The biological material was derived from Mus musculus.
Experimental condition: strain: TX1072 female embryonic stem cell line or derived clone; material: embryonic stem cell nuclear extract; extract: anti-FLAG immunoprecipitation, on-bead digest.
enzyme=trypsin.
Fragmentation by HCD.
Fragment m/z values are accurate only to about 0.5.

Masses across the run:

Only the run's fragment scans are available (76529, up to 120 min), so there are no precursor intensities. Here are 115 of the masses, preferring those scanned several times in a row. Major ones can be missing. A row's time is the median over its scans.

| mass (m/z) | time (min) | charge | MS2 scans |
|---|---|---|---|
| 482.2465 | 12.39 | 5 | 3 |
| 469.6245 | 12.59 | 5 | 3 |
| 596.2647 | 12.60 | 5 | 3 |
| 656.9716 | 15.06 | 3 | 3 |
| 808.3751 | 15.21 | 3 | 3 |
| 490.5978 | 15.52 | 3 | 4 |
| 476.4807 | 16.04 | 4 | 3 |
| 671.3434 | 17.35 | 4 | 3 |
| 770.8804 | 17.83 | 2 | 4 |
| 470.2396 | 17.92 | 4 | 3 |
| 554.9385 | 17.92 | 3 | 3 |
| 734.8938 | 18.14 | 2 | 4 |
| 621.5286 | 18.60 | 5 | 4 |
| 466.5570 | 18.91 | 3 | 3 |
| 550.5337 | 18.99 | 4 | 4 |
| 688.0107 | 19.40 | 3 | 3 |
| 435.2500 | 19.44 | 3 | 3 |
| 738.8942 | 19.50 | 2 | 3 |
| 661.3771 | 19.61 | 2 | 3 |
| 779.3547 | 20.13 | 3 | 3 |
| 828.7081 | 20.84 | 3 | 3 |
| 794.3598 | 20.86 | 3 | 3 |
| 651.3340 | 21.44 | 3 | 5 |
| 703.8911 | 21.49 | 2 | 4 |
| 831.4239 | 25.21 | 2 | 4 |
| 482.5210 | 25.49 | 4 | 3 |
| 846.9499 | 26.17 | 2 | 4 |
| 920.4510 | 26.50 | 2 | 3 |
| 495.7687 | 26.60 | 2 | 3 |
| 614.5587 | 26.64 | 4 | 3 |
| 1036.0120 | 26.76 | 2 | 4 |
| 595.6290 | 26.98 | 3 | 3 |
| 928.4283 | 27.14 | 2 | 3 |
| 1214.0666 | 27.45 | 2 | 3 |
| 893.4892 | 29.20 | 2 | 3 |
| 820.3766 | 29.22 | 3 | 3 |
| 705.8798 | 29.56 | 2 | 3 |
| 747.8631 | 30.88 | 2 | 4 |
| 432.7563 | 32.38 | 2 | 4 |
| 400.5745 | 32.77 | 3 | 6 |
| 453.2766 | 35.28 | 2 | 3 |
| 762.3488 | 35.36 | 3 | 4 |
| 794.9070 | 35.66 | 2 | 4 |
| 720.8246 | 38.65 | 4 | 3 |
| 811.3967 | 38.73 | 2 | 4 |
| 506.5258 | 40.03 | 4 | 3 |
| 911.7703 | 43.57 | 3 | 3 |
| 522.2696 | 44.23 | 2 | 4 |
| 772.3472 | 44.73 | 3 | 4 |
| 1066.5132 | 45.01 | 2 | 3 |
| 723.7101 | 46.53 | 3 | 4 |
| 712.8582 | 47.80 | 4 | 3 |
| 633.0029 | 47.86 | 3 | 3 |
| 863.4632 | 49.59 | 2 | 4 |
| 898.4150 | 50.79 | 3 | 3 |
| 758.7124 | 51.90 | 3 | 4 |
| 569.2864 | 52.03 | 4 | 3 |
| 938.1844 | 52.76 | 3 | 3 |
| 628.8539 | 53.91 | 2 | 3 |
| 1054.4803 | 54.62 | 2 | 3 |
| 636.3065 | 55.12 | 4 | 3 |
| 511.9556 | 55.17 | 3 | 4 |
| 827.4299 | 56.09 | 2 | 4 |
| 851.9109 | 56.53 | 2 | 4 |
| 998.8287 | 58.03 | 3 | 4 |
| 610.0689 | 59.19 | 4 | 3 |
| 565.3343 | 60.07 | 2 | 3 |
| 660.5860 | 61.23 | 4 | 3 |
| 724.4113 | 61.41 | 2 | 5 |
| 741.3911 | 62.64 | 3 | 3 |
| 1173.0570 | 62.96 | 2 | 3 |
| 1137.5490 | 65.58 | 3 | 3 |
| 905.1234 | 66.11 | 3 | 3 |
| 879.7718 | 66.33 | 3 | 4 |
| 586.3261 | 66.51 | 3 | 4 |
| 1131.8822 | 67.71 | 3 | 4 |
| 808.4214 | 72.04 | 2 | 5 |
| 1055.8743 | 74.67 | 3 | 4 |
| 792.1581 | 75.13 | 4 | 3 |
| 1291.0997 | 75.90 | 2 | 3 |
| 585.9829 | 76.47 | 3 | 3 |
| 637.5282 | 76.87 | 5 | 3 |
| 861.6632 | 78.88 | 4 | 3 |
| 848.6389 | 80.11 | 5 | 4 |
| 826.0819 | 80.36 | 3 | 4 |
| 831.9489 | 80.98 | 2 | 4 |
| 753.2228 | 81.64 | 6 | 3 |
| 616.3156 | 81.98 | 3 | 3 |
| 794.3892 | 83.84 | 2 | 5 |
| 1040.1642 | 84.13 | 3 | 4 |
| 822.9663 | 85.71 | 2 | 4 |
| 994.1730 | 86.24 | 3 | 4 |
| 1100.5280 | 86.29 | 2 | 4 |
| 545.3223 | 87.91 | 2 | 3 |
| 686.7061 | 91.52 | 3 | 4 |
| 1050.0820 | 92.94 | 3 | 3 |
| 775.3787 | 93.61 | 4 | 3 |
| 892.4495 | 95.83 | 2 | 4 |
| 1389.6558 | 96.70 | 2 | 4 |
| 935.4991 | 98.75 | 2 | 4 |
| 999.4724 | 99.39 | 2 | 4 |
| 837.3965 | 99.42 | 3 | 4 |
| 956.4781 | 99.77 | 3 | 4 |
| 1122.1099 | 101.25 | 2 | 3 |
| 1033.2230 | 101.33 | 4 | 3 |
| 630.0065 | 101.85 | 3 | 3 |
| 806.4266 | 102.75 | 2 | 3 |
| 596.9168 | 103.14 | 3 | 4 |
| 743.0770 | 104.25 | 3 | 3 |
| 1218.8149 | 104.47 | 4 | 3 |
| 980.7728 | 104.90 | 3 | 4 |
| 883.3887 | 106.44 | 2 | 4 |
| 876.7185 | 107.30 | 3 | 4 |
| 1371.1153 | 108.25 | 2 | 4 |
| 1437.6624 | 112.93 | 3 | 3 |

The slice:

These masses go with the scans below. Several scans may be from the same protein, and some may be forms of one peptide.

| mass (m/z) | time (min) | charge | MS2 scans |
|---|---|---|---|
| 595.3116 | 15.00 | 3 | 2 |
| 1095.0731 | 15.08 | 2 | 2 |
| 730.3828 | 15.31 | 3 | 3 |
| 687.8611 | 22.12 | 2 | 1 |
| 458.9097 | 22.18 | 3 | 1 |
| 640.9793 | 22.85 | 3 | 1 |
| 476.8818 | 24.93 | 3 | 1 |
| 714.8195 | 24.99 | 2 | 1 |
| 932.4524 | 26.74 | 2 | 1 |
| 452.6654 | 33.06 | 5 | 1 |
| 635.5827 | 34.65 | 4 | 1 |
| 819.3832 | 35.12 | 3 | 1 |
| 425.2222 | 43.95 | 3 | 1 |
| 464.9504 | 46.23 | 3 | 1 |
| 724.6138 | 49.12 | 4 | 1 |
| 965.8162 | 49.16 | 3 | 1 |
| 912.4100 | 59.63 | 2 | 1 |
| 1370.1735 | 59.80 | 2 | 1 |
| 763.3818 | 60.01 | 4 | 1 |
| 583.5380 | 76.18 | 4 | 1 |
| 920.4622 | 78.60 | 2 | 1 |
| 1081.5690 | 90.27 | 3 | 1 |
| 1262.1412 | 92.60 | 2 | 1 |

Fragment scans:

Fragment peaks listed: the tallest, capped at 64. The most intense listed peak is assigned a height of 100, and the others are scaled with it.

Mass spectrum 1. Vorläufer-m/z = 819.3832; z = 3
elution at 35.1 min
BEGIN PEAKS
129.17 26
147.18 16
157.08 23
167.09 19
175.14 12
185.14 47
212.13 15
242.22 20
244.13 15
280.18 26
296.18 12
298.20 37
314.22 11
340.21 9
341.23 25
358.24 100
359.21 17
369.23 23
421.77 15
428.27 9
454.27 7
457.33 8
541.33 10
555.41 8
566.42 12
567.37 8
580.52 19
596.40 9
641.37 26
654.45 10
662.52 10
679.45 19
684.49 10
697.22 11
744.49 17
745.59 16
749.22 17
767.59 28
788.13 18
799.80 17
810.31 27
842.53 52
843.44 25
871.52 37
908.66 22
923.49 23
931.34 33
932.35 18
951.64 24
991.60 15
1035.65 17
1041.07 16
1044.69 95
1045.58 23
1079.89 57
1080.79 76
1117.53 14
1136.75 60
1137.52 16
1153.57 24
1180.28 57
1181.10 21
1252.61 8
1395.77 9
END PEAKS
Ion assignments: y3+ at 358.24; y19++ at 1044.69; y21++ at 1136.75; y22++ at 1180.28; y20++ at 1079.89; b2+ at 185.14; b3+ at 298.20; b3-H2O+ at 280.18; y6+ at 641.37; y1-H2O+ at 129.17; y3-NH3+ or a4+ at 341.23; y17++ at 951.64; a2+ at 157.08; b4+ at 369.23; b17++ at 908.66; b2-H2O+ at 167.09; b13++ at 679.45; y3+ M+1 at 359.21; y19-H2O++ at 1035.65; b15++ at 799.80; y7+ at 744.49; y1+ at 147.18; b20-H2O++ at 1041.07; b19-H2O++ at 991.60; y2-NH3+ at 244.13; b7+ at 684.49; y3-H2O+ at 340.21; y4+ at 457.33; b6+ at 555.41
Proposed peptide: PSLAGEETDRGEDLQNCPSVPNK
Match probability: 0.99
From: RIKEN cDNA 2900026A02 gene (2900026A02Rik, A0A1B0GR85)

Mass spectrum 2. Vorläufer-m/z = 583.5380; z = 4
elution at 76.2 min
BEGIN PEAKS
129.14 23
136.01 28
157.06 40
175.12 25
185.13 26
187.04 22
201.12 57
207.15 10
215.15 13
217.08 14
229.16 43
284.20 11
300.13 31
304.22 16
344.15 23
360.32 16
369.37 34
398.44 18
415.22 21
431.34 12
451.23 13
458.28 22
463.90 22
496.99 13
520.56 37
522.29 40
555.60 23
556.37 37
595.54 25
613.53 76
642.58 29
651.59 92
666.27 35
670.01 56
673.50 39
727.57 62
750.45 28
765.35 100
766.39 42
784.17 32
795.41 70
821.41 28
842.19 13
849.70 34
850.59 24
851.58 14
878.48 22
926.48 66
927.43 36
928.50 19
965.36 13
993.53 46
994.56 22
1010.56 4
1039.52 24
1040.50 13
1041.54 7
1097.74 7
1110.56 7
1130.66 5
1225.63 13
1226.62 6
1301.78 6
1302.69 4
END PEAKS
Ion assignments: b7+ at 765.35; y10++ at 613.53; y6+ at 795.41; y7+ at 926.48; y12++ at 727.57; y11++ at 670.01; b9+ at 993.53; b7+ M+1 at 766.39; y1-H2O+ at 157.06; y8++ at 520.56; y7+ M+1 at 927.43; b6+ at 666.27; y13++ at 784.17; Imm-Y at 136.01; y1+ at 175.12; y8+ at 1039.52; y7++ at 463.90; b8+ at 878.48; b9+ M+1 at 994.56; y3-NH3+ at 415.22; y6++ at 398.44; y2+ at 304.22; y8+ M+1 at 1040.50; y10+ at 1225.63; y9+ at 1110.56; y10+ M+1 at 1226.62
Proposed peptide: DGYRSSVLDLDALMAEYKER
Match probability: 0.99
From: RIKEN cDNA 2900026A02 gene (2900026A02Rik, A0A1B0GR85)

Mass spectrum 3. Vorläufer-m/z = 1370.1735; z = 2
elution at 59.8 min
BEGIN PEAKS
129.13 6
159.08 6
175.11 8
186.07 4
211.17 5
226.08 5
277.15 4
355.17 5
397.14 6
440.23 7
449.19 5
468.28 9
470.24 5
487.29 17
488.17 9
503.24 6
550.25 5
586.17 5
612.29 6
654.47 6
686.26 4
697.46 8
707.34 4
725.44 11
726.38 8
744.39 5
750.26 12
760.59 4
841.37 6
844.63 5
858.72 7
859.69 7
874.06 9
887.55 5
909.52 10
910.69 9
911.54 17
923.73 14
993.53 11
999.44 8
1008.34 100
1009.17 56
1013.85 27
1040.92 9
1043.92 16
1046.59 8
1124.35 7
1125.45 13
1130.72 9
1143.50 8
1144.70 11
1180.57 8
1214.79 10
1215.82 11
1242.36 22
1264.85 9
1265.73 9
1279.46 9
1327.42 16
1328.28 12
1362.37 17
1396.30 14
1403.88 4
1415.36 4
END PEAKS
Ion assignments: y21++ at 1008.34; y5+ at 487.29; y22++ at 1043.92; b11-H2O+ at 1125.45; b7+ at 725.44; b12+ at 1214.79; b5+ at 468.28; b11+ at 1143.50; a7+ at 697.46; y1+ at 175.11; a5+ at 440.23; b6+ at 654.47; y9+ at 841.37; Imm-W at 159.08; y6+ at 586.17; y5-NH3+ at 470.24; y8+ at 744.39; b4+ at 355.17; b7-H2O+ at 707.34; y14++ at 686.26
Proposed peptide: SGLPLWAPPHSAPGENCPSPSAVPAGSR
Match probability: 0.99
From: RIKEN cDNA 2900026A02 gene (2900026A02Rik, A0A1B0GR85)

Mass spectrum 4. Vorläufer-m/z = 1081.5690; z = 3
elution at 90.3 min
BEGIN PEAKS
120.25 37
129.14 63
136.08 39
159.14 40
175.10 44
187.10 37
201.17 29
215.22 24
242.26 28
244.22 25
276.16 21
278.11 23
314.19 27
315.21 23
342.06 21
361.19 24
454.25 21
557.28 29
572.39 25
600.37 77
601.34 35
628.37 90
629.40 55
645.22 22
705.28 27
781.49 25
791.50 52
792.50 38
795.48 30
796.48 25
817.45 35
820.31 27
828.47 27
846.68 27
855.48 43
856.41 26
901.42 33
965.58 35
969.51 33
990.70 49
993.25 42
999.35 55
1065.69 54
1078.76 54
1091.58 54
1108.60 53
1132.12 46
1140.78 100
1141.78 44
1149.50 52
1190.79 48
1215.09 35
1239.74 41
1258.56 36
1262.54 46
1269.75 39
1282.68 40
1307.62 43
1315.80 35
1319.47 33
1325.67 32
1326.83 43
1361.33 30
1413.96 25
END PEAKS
Ion assignments: y5+ at 600.37; y1-H2O+ at 129.14; y9+ at 1091.58; y8+ or b18++ at 990.70; y10+ at 1190.79; y23++ at 1262.54; Imm-Y at 136.08; Imm-F at 120.25; y5+ M+1 at 601.34; b12+ at 1315.80; y14-H2O++ or y14-NH3++ at 820.31; b7+ at 846.68; y12++ at 705.28; b7-H2O+ at 828.47; b5-H2O+ at 572.39
Proposed peptide: TFLVEKQGPSVEPTATFFAVTYQVPDIQK with an M+2 precursor
Match probability: 0.70
From: RIKEN cDNA 2900026A02 gene (2900026A02Rik, A0A1B0GR85), if the peptide is right

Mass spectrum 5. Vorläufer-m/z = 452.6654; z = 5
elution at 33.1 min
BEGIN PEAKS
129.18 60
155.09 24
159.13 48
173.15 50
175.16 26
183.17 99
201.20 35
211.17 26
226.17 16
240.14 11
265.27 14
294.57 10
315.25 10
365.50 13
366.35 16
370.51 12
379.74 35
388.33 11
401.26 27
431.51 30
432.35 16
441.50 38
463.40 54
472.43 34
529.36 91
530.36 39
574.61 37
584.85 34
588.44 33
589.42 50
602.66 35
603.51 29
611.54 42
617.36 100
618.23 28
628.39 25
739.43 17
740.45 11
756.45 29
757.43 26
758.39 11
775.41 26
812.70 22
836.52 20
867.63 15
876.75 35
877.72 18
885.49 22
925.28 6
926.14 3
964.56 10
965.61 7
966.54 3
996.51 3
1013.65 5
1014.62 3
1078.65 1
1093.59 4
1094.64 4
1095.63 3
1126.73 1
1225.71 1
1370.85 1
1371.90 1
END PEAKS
Ion assignments: y16+++ at 617.36; b2-H2O+ at 183.17; y4+ at 529.36; y1-H2O+ at 129.18; a2+ at 173.15; y4+ M+1 at 530.36; b2+ at 201.20; y15++ at 876.75; y15+++ at 584.85; y6+ at 756.45; y5+ at 628.39; y13++ at 812.70; y7+ at 885.49; y6-NH3+ at 739.43; y15-H2O++ or y7-H2O+ at 867.63; y4++ at 265.27; y16++ at 925.28; y8+ at 1013.65; y8-NH3+ at 996.51; y8+ M+1 at 1014.62; y11+ at 1370.85; y11+ M+1 at 1371.90; y9+ at 1126.73
Proposed peptide: LSPLPGAPRPFLKEQVPERK
Match probability: 0.99
From: RIKEN cDNA 2900026A02 gene (2900026A02Rik, A0A1B0GR85)

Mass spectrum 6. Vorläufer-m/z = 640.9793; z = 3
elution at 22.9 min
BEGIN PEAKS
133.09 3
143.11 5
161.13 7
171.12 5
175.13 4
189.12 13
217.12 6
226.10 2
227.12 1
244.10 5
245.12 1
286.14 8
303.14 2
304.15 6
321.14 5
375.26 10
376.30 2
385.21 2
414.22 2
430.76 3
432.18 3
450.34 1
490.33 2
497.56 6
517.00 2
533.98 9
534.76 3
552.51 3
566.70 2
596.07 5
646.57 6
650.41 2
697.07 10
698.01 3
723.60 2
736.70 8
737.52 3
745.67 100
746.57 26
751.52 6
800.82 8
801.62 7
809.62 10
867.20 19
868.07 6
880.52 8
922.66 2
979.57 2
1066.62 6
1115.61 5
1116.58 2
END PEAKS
Ion assignments: y14++ at 745.67; y16++ at 867.20; b2+ at 189.12; y13++ at 697.07; y15++ at 809.62; y3+ at 375.26; y15-H2O+++ at 533.98; y15-H2O++ or y15-NH3++ at 800.82; b3-H2O+ at 286.14; a2+ at 161.13; b3+ at 304.15; y12++ at 646.57; y2-H2O+ at 244.10; b2-H2O+ at 171.12; y11++ at 596.07; y1+ at 175.13; b4+ at 432.18; y10++ at 552.51; y7++ at 430.76; b4-H2O+ at 414.22; y9++ at 517.00; y3+ M+1 at 376.30; y4+ at 490.33
Proposed peptide: STDQPTTSAGDRTLDLSR
Match probability: 0.99
From: RIKEN cDNA 2900026A02 gene (2900026A02Rik, A0A1B0GR85)

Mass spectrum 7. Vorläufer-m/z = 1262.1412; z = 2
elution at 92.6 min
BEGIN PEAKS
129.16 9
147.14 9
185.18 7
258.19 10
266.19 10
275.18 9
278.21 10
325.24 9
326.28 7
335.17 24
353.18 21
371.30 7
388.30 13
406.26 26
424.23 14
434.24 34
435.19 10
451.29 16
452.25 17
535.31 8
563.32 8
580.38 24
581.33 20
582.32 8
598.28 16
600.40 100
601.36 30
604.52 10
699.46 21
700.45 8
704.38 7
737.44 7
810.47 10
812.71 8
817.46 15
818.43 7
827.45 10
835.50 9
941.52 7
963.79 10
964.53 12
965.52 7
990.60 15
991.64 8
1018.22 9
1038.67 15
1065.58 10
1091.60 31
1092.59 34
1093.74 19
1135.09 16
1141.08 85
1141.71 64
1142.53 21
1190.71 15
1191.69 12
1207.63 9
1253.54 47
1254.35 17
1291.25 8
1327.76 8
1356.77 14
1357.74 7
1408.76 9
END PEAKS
Ion assignments: y5+ at 600.40; prec-H2O++ at 1253.54; y9+ at 1091.60; y5+ M+1 at 601.36; b6-H2O+ at 580.38; b4-NH3+ at 353.18; y6+ at 699.46; b5-NH3+ at 452.25; b5-H2O+ at 451.29; b6+ at 598.28; y10+ at 1190.71; y8+ at 990.60; y3+ at 388.30; y10+ M+1 at 1191.69; b3-NH3+ at 266.19; y7+ at 827.45; y17++ at 963.79; y2-NH3+ at 258.19; y7-NH3+ at 810.47; y2+ at 275.18; y1-H2O+ at 129.16; y1+ at 147.14; y12+ at 1408.76; y8+ M+1 at 991.64; y6+ M+1 at 700.45; y3-NH3+ at 371.30
Proposed peptide: QGPSVEPTATFFAVTYQVPDIQK
Match probability: 0.99
From: RIKEN cDNA 2900026A02 gene (2900026A02Rik, A0A1B0GR85)

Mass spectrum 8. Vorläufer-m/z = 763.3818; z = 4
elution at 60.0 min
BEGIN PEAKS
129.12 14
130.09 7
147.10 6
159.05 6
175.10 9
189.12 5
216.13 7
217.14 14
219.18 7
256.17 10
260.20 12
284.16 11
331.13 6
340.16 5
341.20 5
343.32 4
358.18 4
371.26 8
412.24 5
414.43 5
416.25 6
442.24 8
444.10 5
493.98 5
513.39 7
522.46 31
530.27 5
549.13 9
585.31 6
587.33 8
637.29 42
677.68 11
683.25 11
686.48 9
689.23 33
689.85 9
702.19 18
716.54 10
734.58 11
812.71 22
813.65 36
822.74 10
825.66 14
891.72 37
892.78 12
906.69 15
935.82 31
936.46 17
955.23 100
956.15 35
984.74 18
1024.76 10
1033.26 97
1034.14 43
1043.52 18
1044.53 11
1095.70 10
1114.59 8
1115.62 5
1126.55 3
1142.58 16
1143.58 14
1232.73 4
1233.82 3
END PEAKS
Ion assignments: y17++ at 955.23; y19++ at 1033.26; y17+++ or y11++ at 637.29; y15++ at 813.65; y19+++ at 689.23; b11++ at 522.46; b11+ at 1043.52; b12+ at 1142.58; y16++ at 906.69; b12+ M+1 at 1143.58; a1+ or y1-H2O+ at 129.12; y2+ at 260.20; y13++ at 734.58; b11+ M+1 at 1044.53; b7+ at 686.48; a12+ at 1114.59; b6+ at 587.33; a2+ at 216.13; Imm-W at 159.05; y1+ at 147.10; y5+ at 585.31; b5+ at 530.27; b10++ at 493.98; y23++ at 1232.73; y3-NH3+ at 358.18
Proposed peptide: RSTGQGVEGNGVPWGTPPRDSGWSPLDIK
Match probability: 0.99
From: RIKEN cDNA 2900026A02 gene (2900026A02Rik, A0A1B0GR85)

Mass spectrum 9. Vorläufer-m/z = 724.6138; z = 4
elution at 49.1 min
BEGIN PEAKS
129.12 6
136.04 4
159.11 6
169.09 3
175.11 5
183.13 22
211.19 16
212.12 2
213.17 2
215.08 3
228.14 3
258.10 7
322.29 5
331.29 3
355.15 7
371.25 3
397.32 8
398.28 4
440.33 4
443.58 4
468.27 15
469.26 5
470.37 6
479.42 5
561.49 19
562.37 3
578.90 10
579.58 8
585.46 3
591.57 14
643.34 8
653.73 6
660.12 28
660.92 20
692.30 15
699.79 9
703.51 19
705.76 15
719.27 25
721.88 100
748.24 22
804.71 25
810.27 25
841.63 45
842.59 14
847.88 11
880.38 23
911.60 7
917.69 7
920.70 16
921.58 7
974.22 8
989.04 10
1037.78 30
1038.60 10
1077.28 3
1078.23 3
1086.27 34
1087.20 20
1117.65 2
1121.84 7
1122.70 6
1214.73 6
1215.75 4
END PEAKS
Relative to scan 3, this peptide measures about 156.09 Da heavier. Shared peaks include that scan's b4+, b5+ and y1+. Moved by the same mass, divided by the ion's charge: scan 3's y5+ to 643.34 (y6+ here), y21++ to 1086.27 (y22++ here), y22++ to 1121.84 (y23++ here).
Ion assignments: y17++ at 841.63; y22++ at 1086.27; y21++ at 1037.78; y24+++ at 810.27; y26+++ at 880.38; y23+++ at 748.24; y17+++ at 561.49; y19++ at 920.70; b5+ at 468.27; y21+++ at 692.30; y12++ at 591.57; y25+++ at 847.88; y20++ at 989.04; y14++ at 699.79; y6+ at 643.34; b3+ at 258.10; y23++ at 1121.84; b4+ at 355.15; Imm-W at 159.11; y6++ at 322.29; y1+ at 175.11; b5+ M+1 at 469.26; a5+ at 440.33; y2+ at 331.29
Proposed peptide: SGLPLWAPPHSAPGENCPSPSAVPAGSRR
Match probability: 0.99
From: RIKEN cDNA 2900026A02 gene (2900026A02Rik, A0A1B0GR85)

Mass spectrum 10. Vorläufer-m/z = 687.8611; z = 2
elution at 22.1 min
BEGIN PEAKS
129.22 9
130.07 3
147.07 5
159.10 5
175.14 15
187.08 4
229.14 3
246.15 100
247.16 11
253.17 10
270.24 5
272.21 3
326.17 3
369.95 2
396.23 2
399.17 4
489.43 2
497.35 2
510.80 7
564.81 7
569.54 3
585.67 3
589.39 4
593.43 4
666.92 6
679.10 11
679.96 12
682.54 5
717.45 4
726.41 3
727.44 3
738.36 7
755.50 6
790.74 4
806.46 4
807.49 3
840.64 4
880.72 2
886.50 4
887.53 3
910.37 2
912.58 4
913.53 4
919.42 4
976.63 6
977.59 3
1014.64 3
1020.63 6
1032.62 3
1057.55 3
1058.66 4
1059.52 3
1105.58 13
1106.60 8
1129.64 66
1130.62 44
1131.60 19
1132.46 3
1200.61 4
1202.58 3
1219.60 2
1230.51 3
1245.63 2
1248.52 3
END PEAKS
Ion assignments: y2+ at 246.15; b10+ at 1129.64; b10+ M+1 at 1130.62; y1+ at 175.14; y10+ at 1105.58; prec-H2O++ at 679.10; b2-NH3+ at 253.17; y10+ M+1 at 1106.60; b7-NH3+ at 738.36; b7+ at 755.50; y9+ at 976.63; b2+ at 270.24; y7+ at 806.46; b3+ at 399.17; b8+ at 886.50; b11+ at 1200.61; y8+ at 919.42; y2-NH3+ at 229.14; y9+ M+1 at 977.59; b9+ at 1014.64; y7+ M+1 at 807.49
Proposed peptide: IREGLSVMQDAR
Match probability: 0.99
From: RIKEN cDNA 2900026A02 gene (2900026A02Rik, A0A1B0GR85)

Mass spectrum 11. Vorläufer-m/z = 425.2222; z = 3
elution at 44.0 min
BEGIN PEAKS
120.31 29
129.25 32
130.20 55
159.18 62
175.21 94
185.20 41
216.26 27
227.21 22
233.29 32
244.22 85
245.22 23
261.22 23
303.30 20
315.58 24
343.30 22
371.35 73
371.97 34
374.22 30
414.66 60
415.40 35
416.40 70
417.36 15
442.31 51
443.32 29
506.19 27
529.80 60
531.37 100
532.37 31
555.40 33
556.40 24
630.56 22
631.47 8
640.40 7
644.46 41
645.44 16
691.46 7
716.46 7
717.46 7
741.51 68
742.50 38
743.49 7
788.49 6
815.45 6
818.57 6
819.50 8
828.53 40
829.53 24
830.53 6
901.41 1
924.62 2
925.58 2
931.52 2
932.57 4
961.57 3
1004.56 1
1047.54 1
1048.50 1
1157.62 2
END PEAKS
Ion assignments: y4+ at 531.37; y1+ at 175.21; y6++ at 371.35; y3+ at 416.40; y6+ at 741.51; Imm-W at 159.18; y7++ at 414.66; y5+ at 644.46; y7+ at 828.53; y6+ M+1 at 742.50; y4+ M+1 at 532.37; b6++ at 315.58; y7+ M+1 at 829.53; y2+ at 303.30; y5+ M+1 at 645.44; y3+ M+1 at 417.36
Proposed peptide: DSGWSPLDIKR
Match probability: 0.99
From: RIKEN cDNA 2900026A02 gene (2900026A02Rik, A0A1B0GR85)

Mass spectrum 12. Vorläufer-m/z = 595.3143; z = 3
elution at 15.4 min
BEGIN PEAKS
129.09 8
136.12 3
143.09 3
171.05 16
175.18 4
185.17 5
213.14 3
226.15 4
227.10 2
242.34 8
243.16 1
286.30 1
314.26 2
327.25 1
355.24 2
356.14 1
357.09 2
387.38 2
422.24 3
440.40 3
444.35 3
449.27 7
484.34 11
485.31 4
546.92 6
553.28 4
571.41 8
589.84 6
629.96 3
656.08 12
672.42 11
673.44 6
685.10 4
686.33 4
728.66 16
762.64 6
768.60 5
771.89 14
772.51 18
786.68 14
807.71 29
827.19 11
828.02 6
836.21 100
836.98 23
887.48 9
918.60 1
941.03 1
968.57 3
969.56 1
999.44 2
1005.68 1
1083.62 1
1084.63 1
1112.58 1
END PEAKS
Ion assignments: y16++ at 836.21; y15++ at 807.71; b2+ at 171.05; y13++ at 728.66; y14++ at 771.89; y4+ at 484.34; y16-H2O++ at 827.19; y6+ at 672.42; b9+ at 887.48; y5+ at 571.41; y8++ at 449.27; y4+ M+1 at 485.31; y12++ at 685.10; y1+ at 175.18; a2+ at 143.09; y9+ at 968.57; b9++ at 444.35; y8-H2O++ at 440.40; b11+ at 1112.58; y9+ M+1 at 969.56; y10+ at 1083.62
Proposed peptide: IGASSERDAPQTSPVLR
Match probability: 0.99
From: RIKEN cDNA 2900026A02 gene (2900026A02Rik, A0A1B0GR85)

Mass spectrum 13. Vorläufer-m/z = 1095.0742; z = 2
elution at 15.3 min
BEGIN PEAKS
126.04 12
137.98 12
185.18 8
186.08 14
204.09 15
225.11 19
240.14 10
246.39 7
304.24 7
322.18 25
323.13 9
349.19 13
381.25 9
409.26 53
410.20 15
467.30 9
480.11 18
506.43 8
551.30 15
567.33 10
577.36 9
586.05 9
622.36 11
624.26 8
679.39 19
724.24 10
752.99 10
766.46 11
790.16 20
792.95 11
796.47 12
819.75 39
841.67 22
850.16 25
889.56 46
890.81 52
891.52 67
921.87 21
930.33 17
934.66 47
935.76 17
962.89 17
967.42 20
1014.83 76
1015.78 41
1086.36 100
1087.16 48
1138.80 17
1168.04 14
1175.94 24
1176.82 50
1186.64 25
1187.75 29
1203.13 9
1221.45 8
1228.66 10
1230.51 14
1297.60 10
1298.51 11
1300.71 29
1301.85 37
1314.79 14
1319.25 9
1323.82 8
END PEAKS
Ion assignments: prec-H2O++ at 1086.36; b4+ at 409.26; y18++ at 890.81; y19++ at 934.66; y9+ at 889.56; b13+ at 1300.71; y12+ at 1186.64; b3+ at 322.18; y7+ at 679.39; y5+ at 551.30; b4+ M+1 at 410.20; y13+ at 1314.79; y3+ at 349.19; y6+ at 622.36; a4+ at 381.25; b2+ at 185.18; b5+ at 506.43; b3-H2O+ at 304.24
Proposed peptide: ALHSPGPSKQPAEPLGAAMTTK
Match probability: 0.99
From: RIKEN cDNA 2900026A02 gene (2900026A02Rik, A0A1B0GR85)

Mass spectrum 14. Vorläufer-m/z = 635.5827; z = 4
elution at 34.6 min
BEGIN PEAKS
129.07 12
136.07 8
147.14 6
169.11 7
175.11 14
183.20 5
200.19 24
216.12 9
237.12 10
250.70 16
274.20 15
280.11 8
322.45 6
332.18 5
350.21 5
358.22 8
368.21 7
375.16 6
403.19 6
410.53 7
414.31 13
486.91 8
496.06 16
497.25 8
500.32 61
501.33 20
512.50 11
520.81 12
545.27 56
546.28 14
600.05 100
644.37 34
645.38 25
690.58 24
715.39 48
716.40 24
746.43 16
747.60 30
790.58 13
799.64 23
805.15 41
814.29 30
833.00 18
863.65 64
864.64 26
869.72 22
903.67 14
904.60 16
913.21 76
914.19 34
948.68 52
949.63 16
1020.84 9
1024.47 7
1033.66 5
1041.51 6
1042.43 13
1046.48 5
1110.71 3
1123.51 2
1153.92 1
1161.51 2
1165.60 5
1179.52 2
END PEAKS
Ion assignments: y16++ or b17++ at 913.21; b16++ at 863.65; y4+ at 500.32; b5+ at 545.27; y17++ at 948.68; y6+ or b7+ at 715.39; y14++ at 805.15; b6+ at 644.37; y13++ at 747.60; y7+ at 814.29; y12++ at 690.58; b15++ at 799.64; y15++ at 869.72; y4+ M+1 at 501.33; y4++ at 250.70; y2+ at 274.20; b5+ M+1 at 546.28; y1+ at 175.11; b15-H2O++ at 790.58; b4+ at 414.31; a1+ at 129.07; b19++ at 1020.84; y3+ at 403.19; b10+ at 1046.48
Proposed peptide: RGSLMVASEDNPRLAQVSQPEVR
Match probability: 0.99
From: RIKEN cDNA 2900026A02 gene (2900026A02Rik, A0A1B0GR85)

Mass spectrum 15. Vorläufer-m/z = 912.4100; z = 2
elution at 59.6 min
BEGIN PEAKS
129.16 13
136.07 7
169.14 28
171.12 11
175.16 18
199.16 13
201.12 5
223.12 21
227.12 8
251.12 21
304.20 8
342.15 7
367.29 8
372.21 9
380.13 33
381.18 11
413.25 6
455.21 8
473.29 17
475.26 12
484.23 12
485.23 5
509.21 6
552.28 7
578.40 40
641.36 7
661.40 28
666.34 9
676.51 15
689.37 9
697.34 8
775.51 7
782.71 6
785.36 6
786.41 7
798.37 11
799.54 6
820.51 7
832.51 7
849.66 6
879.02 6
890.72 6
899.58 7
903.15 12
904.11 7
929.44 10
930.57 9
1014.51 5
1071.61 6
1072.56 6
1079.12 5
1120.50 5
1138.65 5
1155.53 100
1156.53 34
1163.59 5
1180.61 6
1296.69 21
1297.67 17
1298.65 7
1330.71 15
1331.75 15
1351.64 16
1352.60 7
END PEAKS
Ion assignments: y9+ at 1155.53; y9++ at 578.40; y9+ M+1 at 1156.53; y5+ at 661.40; y1+ at 175.16; b4+ at 473.29; y11+ at 1351.64; y11++ at 676.51; y6+ at 798.37; y7+ at 929.44; b3+ at 372.21; y2+ at 304.20; b4-H2O+ at 455.21; b5-H2O+ at 552.28; y11+ M+1 at 1352.60; a6+ at 641.36; Imm-Y at 136.07; y13++ at 775.51; y6+ M+1 at 799.54; b10+ at 1163.59; y9-NH3+ at 1138.65
Proposed peptide: [Gln->pyro-Glu]-QYPTPVPEMHPMEER
Match probability: 0.99
From: RIKEN cDNA 2900026A02 gene (2900026A02Rik, A0A1B0GR85)

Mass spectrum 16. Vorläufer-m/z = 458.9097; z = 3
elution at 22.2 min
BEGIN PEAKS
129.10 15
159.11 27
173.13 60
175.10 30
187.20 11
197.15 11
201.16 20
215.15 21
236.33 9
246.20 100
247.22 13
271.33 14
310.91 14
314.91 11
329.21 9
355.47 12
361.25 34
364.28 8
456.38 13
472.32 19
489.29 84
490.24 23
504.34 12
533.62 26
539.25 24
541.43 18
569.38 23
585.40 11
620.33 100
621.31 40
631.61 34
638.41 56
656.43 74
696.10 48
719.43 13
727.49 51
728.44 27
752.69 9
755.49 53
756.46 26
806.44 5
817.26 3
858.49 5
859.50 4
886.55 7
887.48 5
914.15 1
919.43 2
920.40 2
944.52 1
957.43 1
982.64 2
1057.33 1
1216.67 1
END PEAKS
The same neutral mass as scan 10, at another charge and at about the same time. Recurring here: that scan's b7+, b8+, y1+, y2+, y7+ and y8+.
Ion assignments: y5+ at 620.33; y2+ at 246.20; y4+ at 489.29; b6+ at 656.43; b6-H2O+ at 638.41; b7+ at 755.49; y5+ M+1 at 621.31; y3+ at 361.25; y11++ at 631.61; y1+ at 175.10; b7+ M+1 at 756.46; b5+ at 569.38; y4+ M+1 at 490.24; y4-NH3+ at 472.32; a5+ at 541.43; y5++ at 310.91; y6+ at 719.43; b4+ at 456.38; b8+ at 886.55; a8+ at 858.49; y7+ at 806.44; b8+ M+1 at 887.48; y8+ at 919.43
Proposed peptide: IREGLSVMQDAR
Match probability: 0.99
From: RIKEN cDNA 2900026A02 gene (2900026A02Rik, A0A1B0GR85)

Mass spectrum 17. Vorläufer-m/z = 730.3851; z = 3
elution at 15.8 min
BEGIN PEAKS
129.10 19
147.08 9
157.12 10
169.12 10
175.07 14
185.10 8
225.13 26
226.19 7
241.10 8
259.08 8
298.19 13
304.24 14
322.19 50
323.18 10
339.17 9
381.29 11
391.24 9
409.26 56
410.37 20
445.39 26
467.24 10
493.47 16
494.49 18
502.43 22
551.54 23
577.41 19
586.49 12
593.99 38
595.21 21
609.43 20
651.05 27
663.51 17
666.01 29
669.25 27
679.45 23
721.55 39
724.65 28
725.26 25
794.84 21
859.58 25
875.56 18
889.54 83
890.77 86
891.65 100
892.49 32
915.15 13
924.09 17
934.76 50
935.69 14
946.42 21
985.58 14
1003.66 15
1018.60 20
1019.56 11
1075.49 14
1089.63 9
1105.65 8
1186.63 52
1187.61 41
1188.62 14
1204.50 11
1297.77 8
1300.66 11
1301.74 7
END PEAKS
Same neutral mass as scan 13, in a different charge state and at about the same time. Recurring here: that scan's b3+, b4+, b13+, y7+, y9+, y12+, y18++ and y19++.
Ion assignments: y18++ at 890.77; y9+ at 889.54; b4+ at 409.26; y12+ at 1186.63; y19++ at 934.76; b3+ at 322.19; y12+ M+1 at 1187.61; y12++ at 593.99; prec-H2O+++ at 724.65; b13++ at 651.05; y20+++ at 669.25; y9++ at 445.39; y7+ at 679.45; b10++ at 502.43; b4+ M+1 at 410.37; y10+ at 1018.60; y1-H2O+ at 129.10; b12-H2O++ at 577.41; b9+ at 875.56; b10+ at 1003.66; b3-H2O+ at 304.24; b10-H2O+ at 985.58; b12++ at 586.49; b13+ at 1300.66; y10+ M+1 at 1019.56; a4+ at 381.29; a2+ at 157.12; y11+ at 1089.63; y1+ at 147.08; b4-H2O+ at 391.24; b2+ at 185.10; y4++ at 241.10; y13-NH3+ at 1297.77; b13+ M+1 at 1301.74
Proposed peptide: ALHSPGPSKQPAEPLGAAMTTK
Match probability: 0.99
From: RIKEN cDNA 2900026A02 gene (2900026A02Rik, A0A1B0GR85)

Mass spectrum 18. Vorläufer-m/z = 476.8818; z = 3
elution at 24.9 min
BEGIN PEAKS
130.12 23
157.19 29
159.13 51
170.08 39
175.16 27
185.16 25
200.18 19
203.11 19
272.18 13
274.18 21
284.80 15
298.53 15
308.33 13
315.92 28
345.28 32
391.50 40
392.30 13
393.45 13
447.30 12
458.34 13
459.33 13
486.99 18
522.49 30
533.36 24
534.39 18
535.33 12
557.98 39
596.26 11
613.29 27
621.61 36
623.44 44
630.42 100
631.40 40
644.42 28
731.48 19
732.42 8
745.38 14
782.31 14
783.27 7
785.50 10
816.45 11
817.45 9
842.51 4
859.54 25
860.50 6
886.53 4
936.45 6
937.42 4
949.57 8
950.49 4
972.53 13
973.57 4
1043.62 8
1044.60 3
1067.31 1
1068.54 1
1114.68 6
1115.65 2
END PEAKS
Ion assignments: y6+ at 630.42; Imm-W at 159.13; y6+ M+1 at 631.40; b7-H2O++ at 391.50; y12++ at 621.61; y3+ at 345.28; y1-H2O+ at 157.19; y6++ at 315.92; b5+ at 613.29; y1+ at 175.16; y5+ at 533.36; b2+ at 274.18; y7+ at 745.38; y4-NH3+ at 459.33; y4-H2O+ at 458.34; y8+ at 816.45; y9-NH3+ at 936.45; y9-NH3+ M+1 at 937.42; y10+ at 1068.54
Proposed peptide: WSSDHADPGMLGR
Match probability: 0.99
From: RIKEN cDNA 2900026A02 gene (2900026A02Rik, A0A1B0GR85)

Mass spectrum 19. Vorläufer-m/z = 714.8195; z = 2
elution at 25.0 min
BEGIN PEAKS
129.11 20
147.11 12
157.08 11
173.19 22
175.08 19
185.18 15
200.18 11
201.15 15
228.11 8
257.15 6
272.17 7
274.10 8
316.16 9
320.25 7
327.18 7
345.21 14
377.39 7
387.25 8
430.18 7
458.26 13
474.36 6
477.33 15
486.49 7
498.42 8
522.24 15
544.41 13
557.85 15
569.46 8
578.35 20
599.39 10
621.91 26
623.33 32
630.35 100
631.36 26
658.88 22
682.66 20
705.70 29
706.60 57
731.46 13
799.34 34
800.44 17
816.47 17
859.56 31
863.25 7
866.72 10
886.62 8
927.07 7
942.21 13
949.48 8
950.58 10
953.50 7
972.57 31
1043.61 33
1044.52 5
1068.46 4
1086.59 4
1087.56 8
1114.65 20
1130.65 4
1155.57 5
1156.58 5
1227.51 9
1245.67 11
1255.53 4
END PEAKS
Same neutral mass as scan 18, in a different charge state and at about the same time. Recurring here: that scan's b2+, y1+, y3+, y6+, y6++, y8+, y10+ and y12++.
Ion assignments: y6+ at 630.35; b7+ at 799.34; prec-H2O++ at 705.70; y12++ at 621.91; y6+ M+1 at 631.36; y11++ at 578.35; y1+ at 175.08; b7+ M+1 at 800.44; y8+ at 816.47; y9++ or b9++ at 477.33; y3+ at 345.21; y4-H2O+ or b4-H2O+ at 458.26; y1-H2O+ at 157.08; b11++ at 599.39; y6++ at 316.16; b2+ at 274.10; y11-H2O++ at 569.46; y3-H2O+ at 327.18; b2-NH3+ at 257.15; y11+ at 1155.57; y11+ M+1 at 1156.58; y10+ at 1068.46
Proposed peptide: WSSDHADPGMLGR
Match probability: 0.99
From: RIKEN cDNA 2900026A02 gene (2900026A02Rik, A0A1B0GR85)

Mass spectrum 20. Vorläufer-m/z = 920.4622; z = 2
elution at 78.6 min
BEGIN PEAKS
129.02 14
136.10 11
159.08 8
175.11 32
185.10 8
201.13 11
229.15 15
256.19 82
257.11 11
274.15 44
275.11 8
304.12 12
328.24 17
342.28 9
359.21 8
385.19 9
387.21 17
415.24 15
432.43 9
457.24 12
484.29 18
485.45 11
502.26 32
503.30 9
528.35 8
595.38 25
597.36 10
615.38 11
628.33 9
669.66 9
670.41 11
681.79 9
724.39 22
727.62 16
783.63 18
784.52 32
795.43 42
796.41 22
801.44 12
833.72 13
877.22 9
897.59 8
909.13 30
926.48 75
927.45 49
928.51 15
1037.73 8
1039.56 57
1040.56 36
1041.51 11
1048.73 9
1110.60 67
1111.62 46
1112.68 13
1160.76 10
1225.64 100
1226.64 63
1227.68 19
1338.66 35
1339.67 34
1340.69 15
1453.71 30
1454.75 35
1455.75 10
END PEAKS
Relative to scan 2, this peptide measures about 491.21 Da lighter. The peaks in common include scan 2's y2+, y6+, y7+, y8+, y9+, y10+ and y12++. Shifted by that mass: scan 2's b7+ to 274.15 (b3+ here), b8+ to 387.21 (b4+ here), b9+ to 502.26 (b5+ here).
Ion assignments: y10+ at 1225.64; b3-H2O+ at 256.19; y7+ at 926.48; y9+ at 1110.60; y10+ M+1 at 1226.64; y8+ at 1039.56; y7+ M+1 at 927.45; y9+ M+1 at 1111.62; b3+ at 274.15; y6+ at 795.43; y8+ M+1 at 1040.56; y11+ at 1338.66; y11+ M+1 at 1339.67; b5+ at 502.26; y1+ or b2+ at 175.11; y12+ at 1453.71; y4+ at 595.38; y5+ at 724.39; y6+ M+1 at 796.41; b5-H2O+ at 484.29; b4+ at 387.21; y12++ at 727.62; y3-NH3+ at 415.24; y14++ or b15++ at 833.72; b8+ at 801.44; y2+ at 304.12; b6+ at 615.38; Imm-Y at 136.10; b6-H2O+ at 597.36; b5+ M+1 at 503.30; y3+ at 432.43; y15++ at 877.22; a4+ at 359.21
Proposed peptide: SSVLDLDALMAEYKER
Match probability: 0.99
From: RIKEN cDNA 2900026A02 gene (2900026A02Rik, A0A1B0GR85)

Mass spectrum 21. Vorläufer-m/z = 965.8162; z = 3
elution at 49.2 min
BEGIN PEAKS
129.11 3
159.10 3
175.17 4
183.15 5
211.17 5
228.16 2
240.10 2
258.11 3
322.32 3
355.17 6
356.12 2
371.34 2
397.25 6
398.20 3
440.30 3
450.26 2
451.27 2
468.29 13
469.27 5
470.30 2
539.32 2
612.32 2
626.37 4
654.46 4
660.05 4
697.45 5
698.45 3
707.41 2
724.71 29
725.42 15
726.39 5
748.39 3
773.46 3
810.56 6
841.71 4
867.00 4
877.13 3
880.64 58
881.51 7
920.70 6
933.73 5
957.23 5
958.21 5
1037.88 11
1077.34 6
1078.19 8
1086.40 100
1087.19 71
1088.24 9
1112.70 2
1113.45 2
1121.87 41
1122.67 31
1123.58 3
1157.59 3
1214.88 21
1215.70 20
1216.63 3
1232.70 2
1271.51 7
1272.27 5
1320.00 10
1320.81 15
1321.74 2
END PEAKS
The same neutral mass as scan 9, in a different charge state and at about the same time. Shared peaks include scan 9's b4+, b5+, y1+, y6++, y19++, y21++, y22++ and y23++.
Ion assignments: y22++ at 1086.40; y23++ at 1121.87; y22+++ at 724.71; y24++ at 1214.88; b7+ at 725.42; b5+ at 468.29; y21++ at 1037.88; y26++ at 1320.00; y19++ at 920.70; b4+ at 355.17; b7+ M+1 at 726.39; a7+ at 697.45; b5+ M+1 at 469.27; b6+ at 654.46; y1+ at 175.17; y6++ at 322.32; y18++ at 877.13; a5+ at 440.30; b3+ at 258.11; Imm-W at 159.10; b5-H2O+ at 450.26; b7-H2O+ at 707.41; b4+ M+1 at 356.12
Proposed peptide: SGLPLWAPPHSAPGENCPSPSAVPAGSRR
Match probability: 0.90
From: RIKEN cDNA 2900026A02 gene (2900026A02Rik, A0A1B0GR85)

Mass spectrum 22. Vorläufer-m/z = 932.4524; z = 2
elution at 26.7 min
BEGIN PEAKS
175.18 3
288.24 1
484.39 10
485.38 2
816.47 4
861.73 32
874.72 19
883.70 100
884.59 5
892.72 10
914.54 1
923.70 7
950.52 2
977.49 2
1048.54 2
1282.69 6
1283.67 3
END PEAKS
Against scan 12, the neutral mass is about 79.97 Da heavier. The peaks in common include scan 12's y1+ and y4+. Shifted by that mass: scan 12's y9+ to 1048.54.
Ion assignments: prec-H3PO4++ at 883.70; y4+ at 484.39; prec-H2O++ at 923.70; b13-H3PO4+ at 1282.69; b8+ at 816.47; b13-H3PO4+ M+1 at 1283.67; y1+ at 175.18; y9+ at 1048.54; y8+ at 977.49; y9-H3PO4+ at 950.52; y4+ M+1 at 485.38; y2+ at 288.24
Proposed peptide: IGASSERDAPQTS[Phospho]PVLR
Match probability: 0.85
From: RIKEN cDNA 2900026A02 gene (2900026A02Rik, A0A1B0GR85)

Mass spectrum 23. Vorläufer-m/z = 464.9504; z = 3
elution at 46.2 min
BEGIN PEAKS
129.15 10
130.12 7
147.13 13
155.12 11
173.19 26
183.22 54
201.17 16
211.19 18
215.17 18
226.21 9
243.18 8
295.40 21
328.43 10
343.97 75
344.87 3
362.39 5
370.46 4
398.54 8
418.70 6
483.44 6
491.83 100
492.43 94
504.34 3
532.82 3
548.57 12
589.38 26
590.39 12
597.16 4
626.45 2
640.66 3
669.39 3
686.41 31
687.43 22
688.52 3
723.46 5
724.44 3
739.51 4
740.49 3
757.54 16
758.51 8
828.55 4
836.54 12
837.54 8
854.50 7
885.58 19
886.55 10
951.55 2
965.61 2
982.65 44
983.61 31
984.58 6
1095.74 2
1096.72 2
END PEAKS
Against scan 5, the neutral mass is about 866.46 Da lighter. The peaks in common include that scan's b2+. Shifted by that mass, divided by the ion's charge: that scan's y8+ to 147.13 (y1+ here), y11+ to 504.34 (y4+ here), y16++ to 491.83 (y9++ here), y16+++ to 328.43 (y9+++ here).
Ion assignments: y9++ at 491.83; b2-H2O+ at 183.22; y9+ at 982.65; y9+ M+1 at 983.61; a2+ at 173.19; y8+ at 885.58; b2+ at 201.17; y6+ at 757.54; y1+ at 147.13; y10++ at 548.57; y8+ M+1 at 886.55; y1-H2O+ at 129.15; y9+++ at 328.43; y2-NH3+ at 243.18; y6+ M+1 at 758.51; y7+ at 828.55; y11++ at 597.16; y4+ at 504.34; y12++ at 640.66; y10+ at 1095.74; y10+ M+1 at 1096.72
Proposed peptide: LSPLPGAPRPFLK
Match probability: 0.99
From: RIKEN cDNA 2900026A02 gene (2900026A02Rik, A0A1B0GR85)

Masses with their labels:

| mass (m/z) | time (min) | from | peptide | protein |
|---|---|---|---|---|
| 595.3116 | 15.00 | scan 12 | IGASSERDAPQTSPVLR | RIKEN cDNA 2900026A02 gene (A0A1B0GR85) |
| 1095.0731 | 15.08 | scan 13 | ALHSPGPSKQPAEPLGAAMTTK | RIKEN cDNA 2900026A02 gene (A0A1B0GR85) |
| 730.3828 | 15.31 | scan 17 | ALHSPGPSKQPAEPLGAAMTTK | RIKEN cDNA 2900026A02 gene (A0A1B0GR85) |
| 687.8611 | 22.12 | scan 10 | IREGLSVMQDAR | RIKEN cDNA 2900026A02 gene (A0A1B0GR85) |
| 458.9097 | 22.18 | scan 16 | IREGLSVMQDAR | RIKEN cDNA 2900026A02 gene (A0A1B0GR85) |
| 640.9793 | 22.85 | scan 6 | STDQPTTSAGDRTLDLSR | RIKEN cDNA 2900026A02 gene (A0A1B0GR85) |
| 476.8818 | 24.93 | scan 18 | WSSDHADPGMLGR | RIKEN cDNA 2900026A02 gene (A0A1B0GR85) |
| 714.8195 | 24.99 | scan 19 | WSSDHADPGMLGR | RIKEN cDNA 2900026A02 gene (A0A1B0GR85) |
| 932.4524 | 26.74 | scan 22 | IGASSERDAPQTS[Phospho]PVLR | RIKEN cDNA 2900026A02 gene (A0A1B0GR85) |
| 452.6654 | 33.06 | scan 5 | LSPLPGAPRPFLKEQVPERK | RIKEN cDNA 2900026A02 gene (A0A1B0GR85) |
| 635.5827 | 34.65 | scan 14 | RGSLMVASEDNPRLAQVSQPEVR | RIKEN cDNA 2900026A02 gene (A0A1B0GR85) |
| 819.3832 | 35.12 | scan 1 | PSLAGEETDRGEDLQNCPSVPNK | RIKEN cDNA 2900026A02 gene (A0A1B0GR85) |
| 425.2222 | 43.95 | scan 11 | DSGWSPLDIKR | RIKEN cDNA 2900026A02 gene (A0A1B0GR85) |
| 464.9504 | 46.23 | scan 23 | LSPLPGAPRPFLK | RIKEN cDNA 2900026A02 gene (A0A1B0GR85) |
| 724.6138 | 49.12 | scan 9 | SGLPLWAPPHSAPGENCPSPSAVPAGSRR | RIKEN cDNA 2900026A02 gene (A0A1B0GR85) |
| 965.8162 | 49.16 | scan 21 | SGLPLWAPPHSAPGENCPSPSAVPAGSRR | RIKEN cDNA 2900026A02 gene (A0A1B0GR85) |
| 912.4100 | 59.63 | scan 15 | [Gln->pyro-Glu]-QYPTPVPEMHPMEER | RIKEN cDNA 2900026A02 gene (A0A1B0GR85) |
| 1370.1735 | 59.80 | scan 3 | SGLPLWAPPHSAPGENCPSPSAVPAGSR | RIKEN cDNA 2900026A02 gene (A0A1B0GR85) |
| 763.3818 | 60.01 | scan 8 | RSTGQGVEGNGVPWGTPPRDSGWSPLDIK | RIKEN cDNA 2900026A02 gene (A0A1B0GR85) |
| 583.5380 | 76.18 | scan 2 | DGYRSSVLDLDALMAEYKER | RIKEN cDNA 2900026A02 gene (A0A1B0GR85) |
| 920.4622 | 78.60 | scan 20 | SSVLDLDALMAEYKER | RIKEN cDNA 2900026A02 gene (A0A1B0GR85) |
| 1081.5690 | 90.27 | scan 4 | TFLVEKQGPSVEPTATFFAVTYQVPDIQK with an M+2 precursor (uncertain) | RIKEN cDNA 2900026A02 gene (A0A1B0GR85), if the peptide is right |
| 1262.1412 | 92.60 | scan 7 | QGPSVEPTATFFAVTYQVPDIQK | RIKEN cDNA 2900026A02 gene (A0A1B0GR85) |

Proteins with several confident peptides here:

- Scans 1, 2, 3, 5, 6, 7, 8, 9, 10, 11, 12, 13, 14, 15, 16, 17, 18, 19, 20, 21, 22 and 23: 17 peptides of RIKEN cDNA 2900026A02 gene (2900026A02Rik, A0A1B0GR85). These scans cover residues 58-77, 110-132, 671-683, 693-707, 883-905, 989-1011, 1078-1095, 1120-1136, 1161-1180, 1239-1289, 1343-1372 and 1383-1394 of its 1767 residues. Scan 4 may belong here too.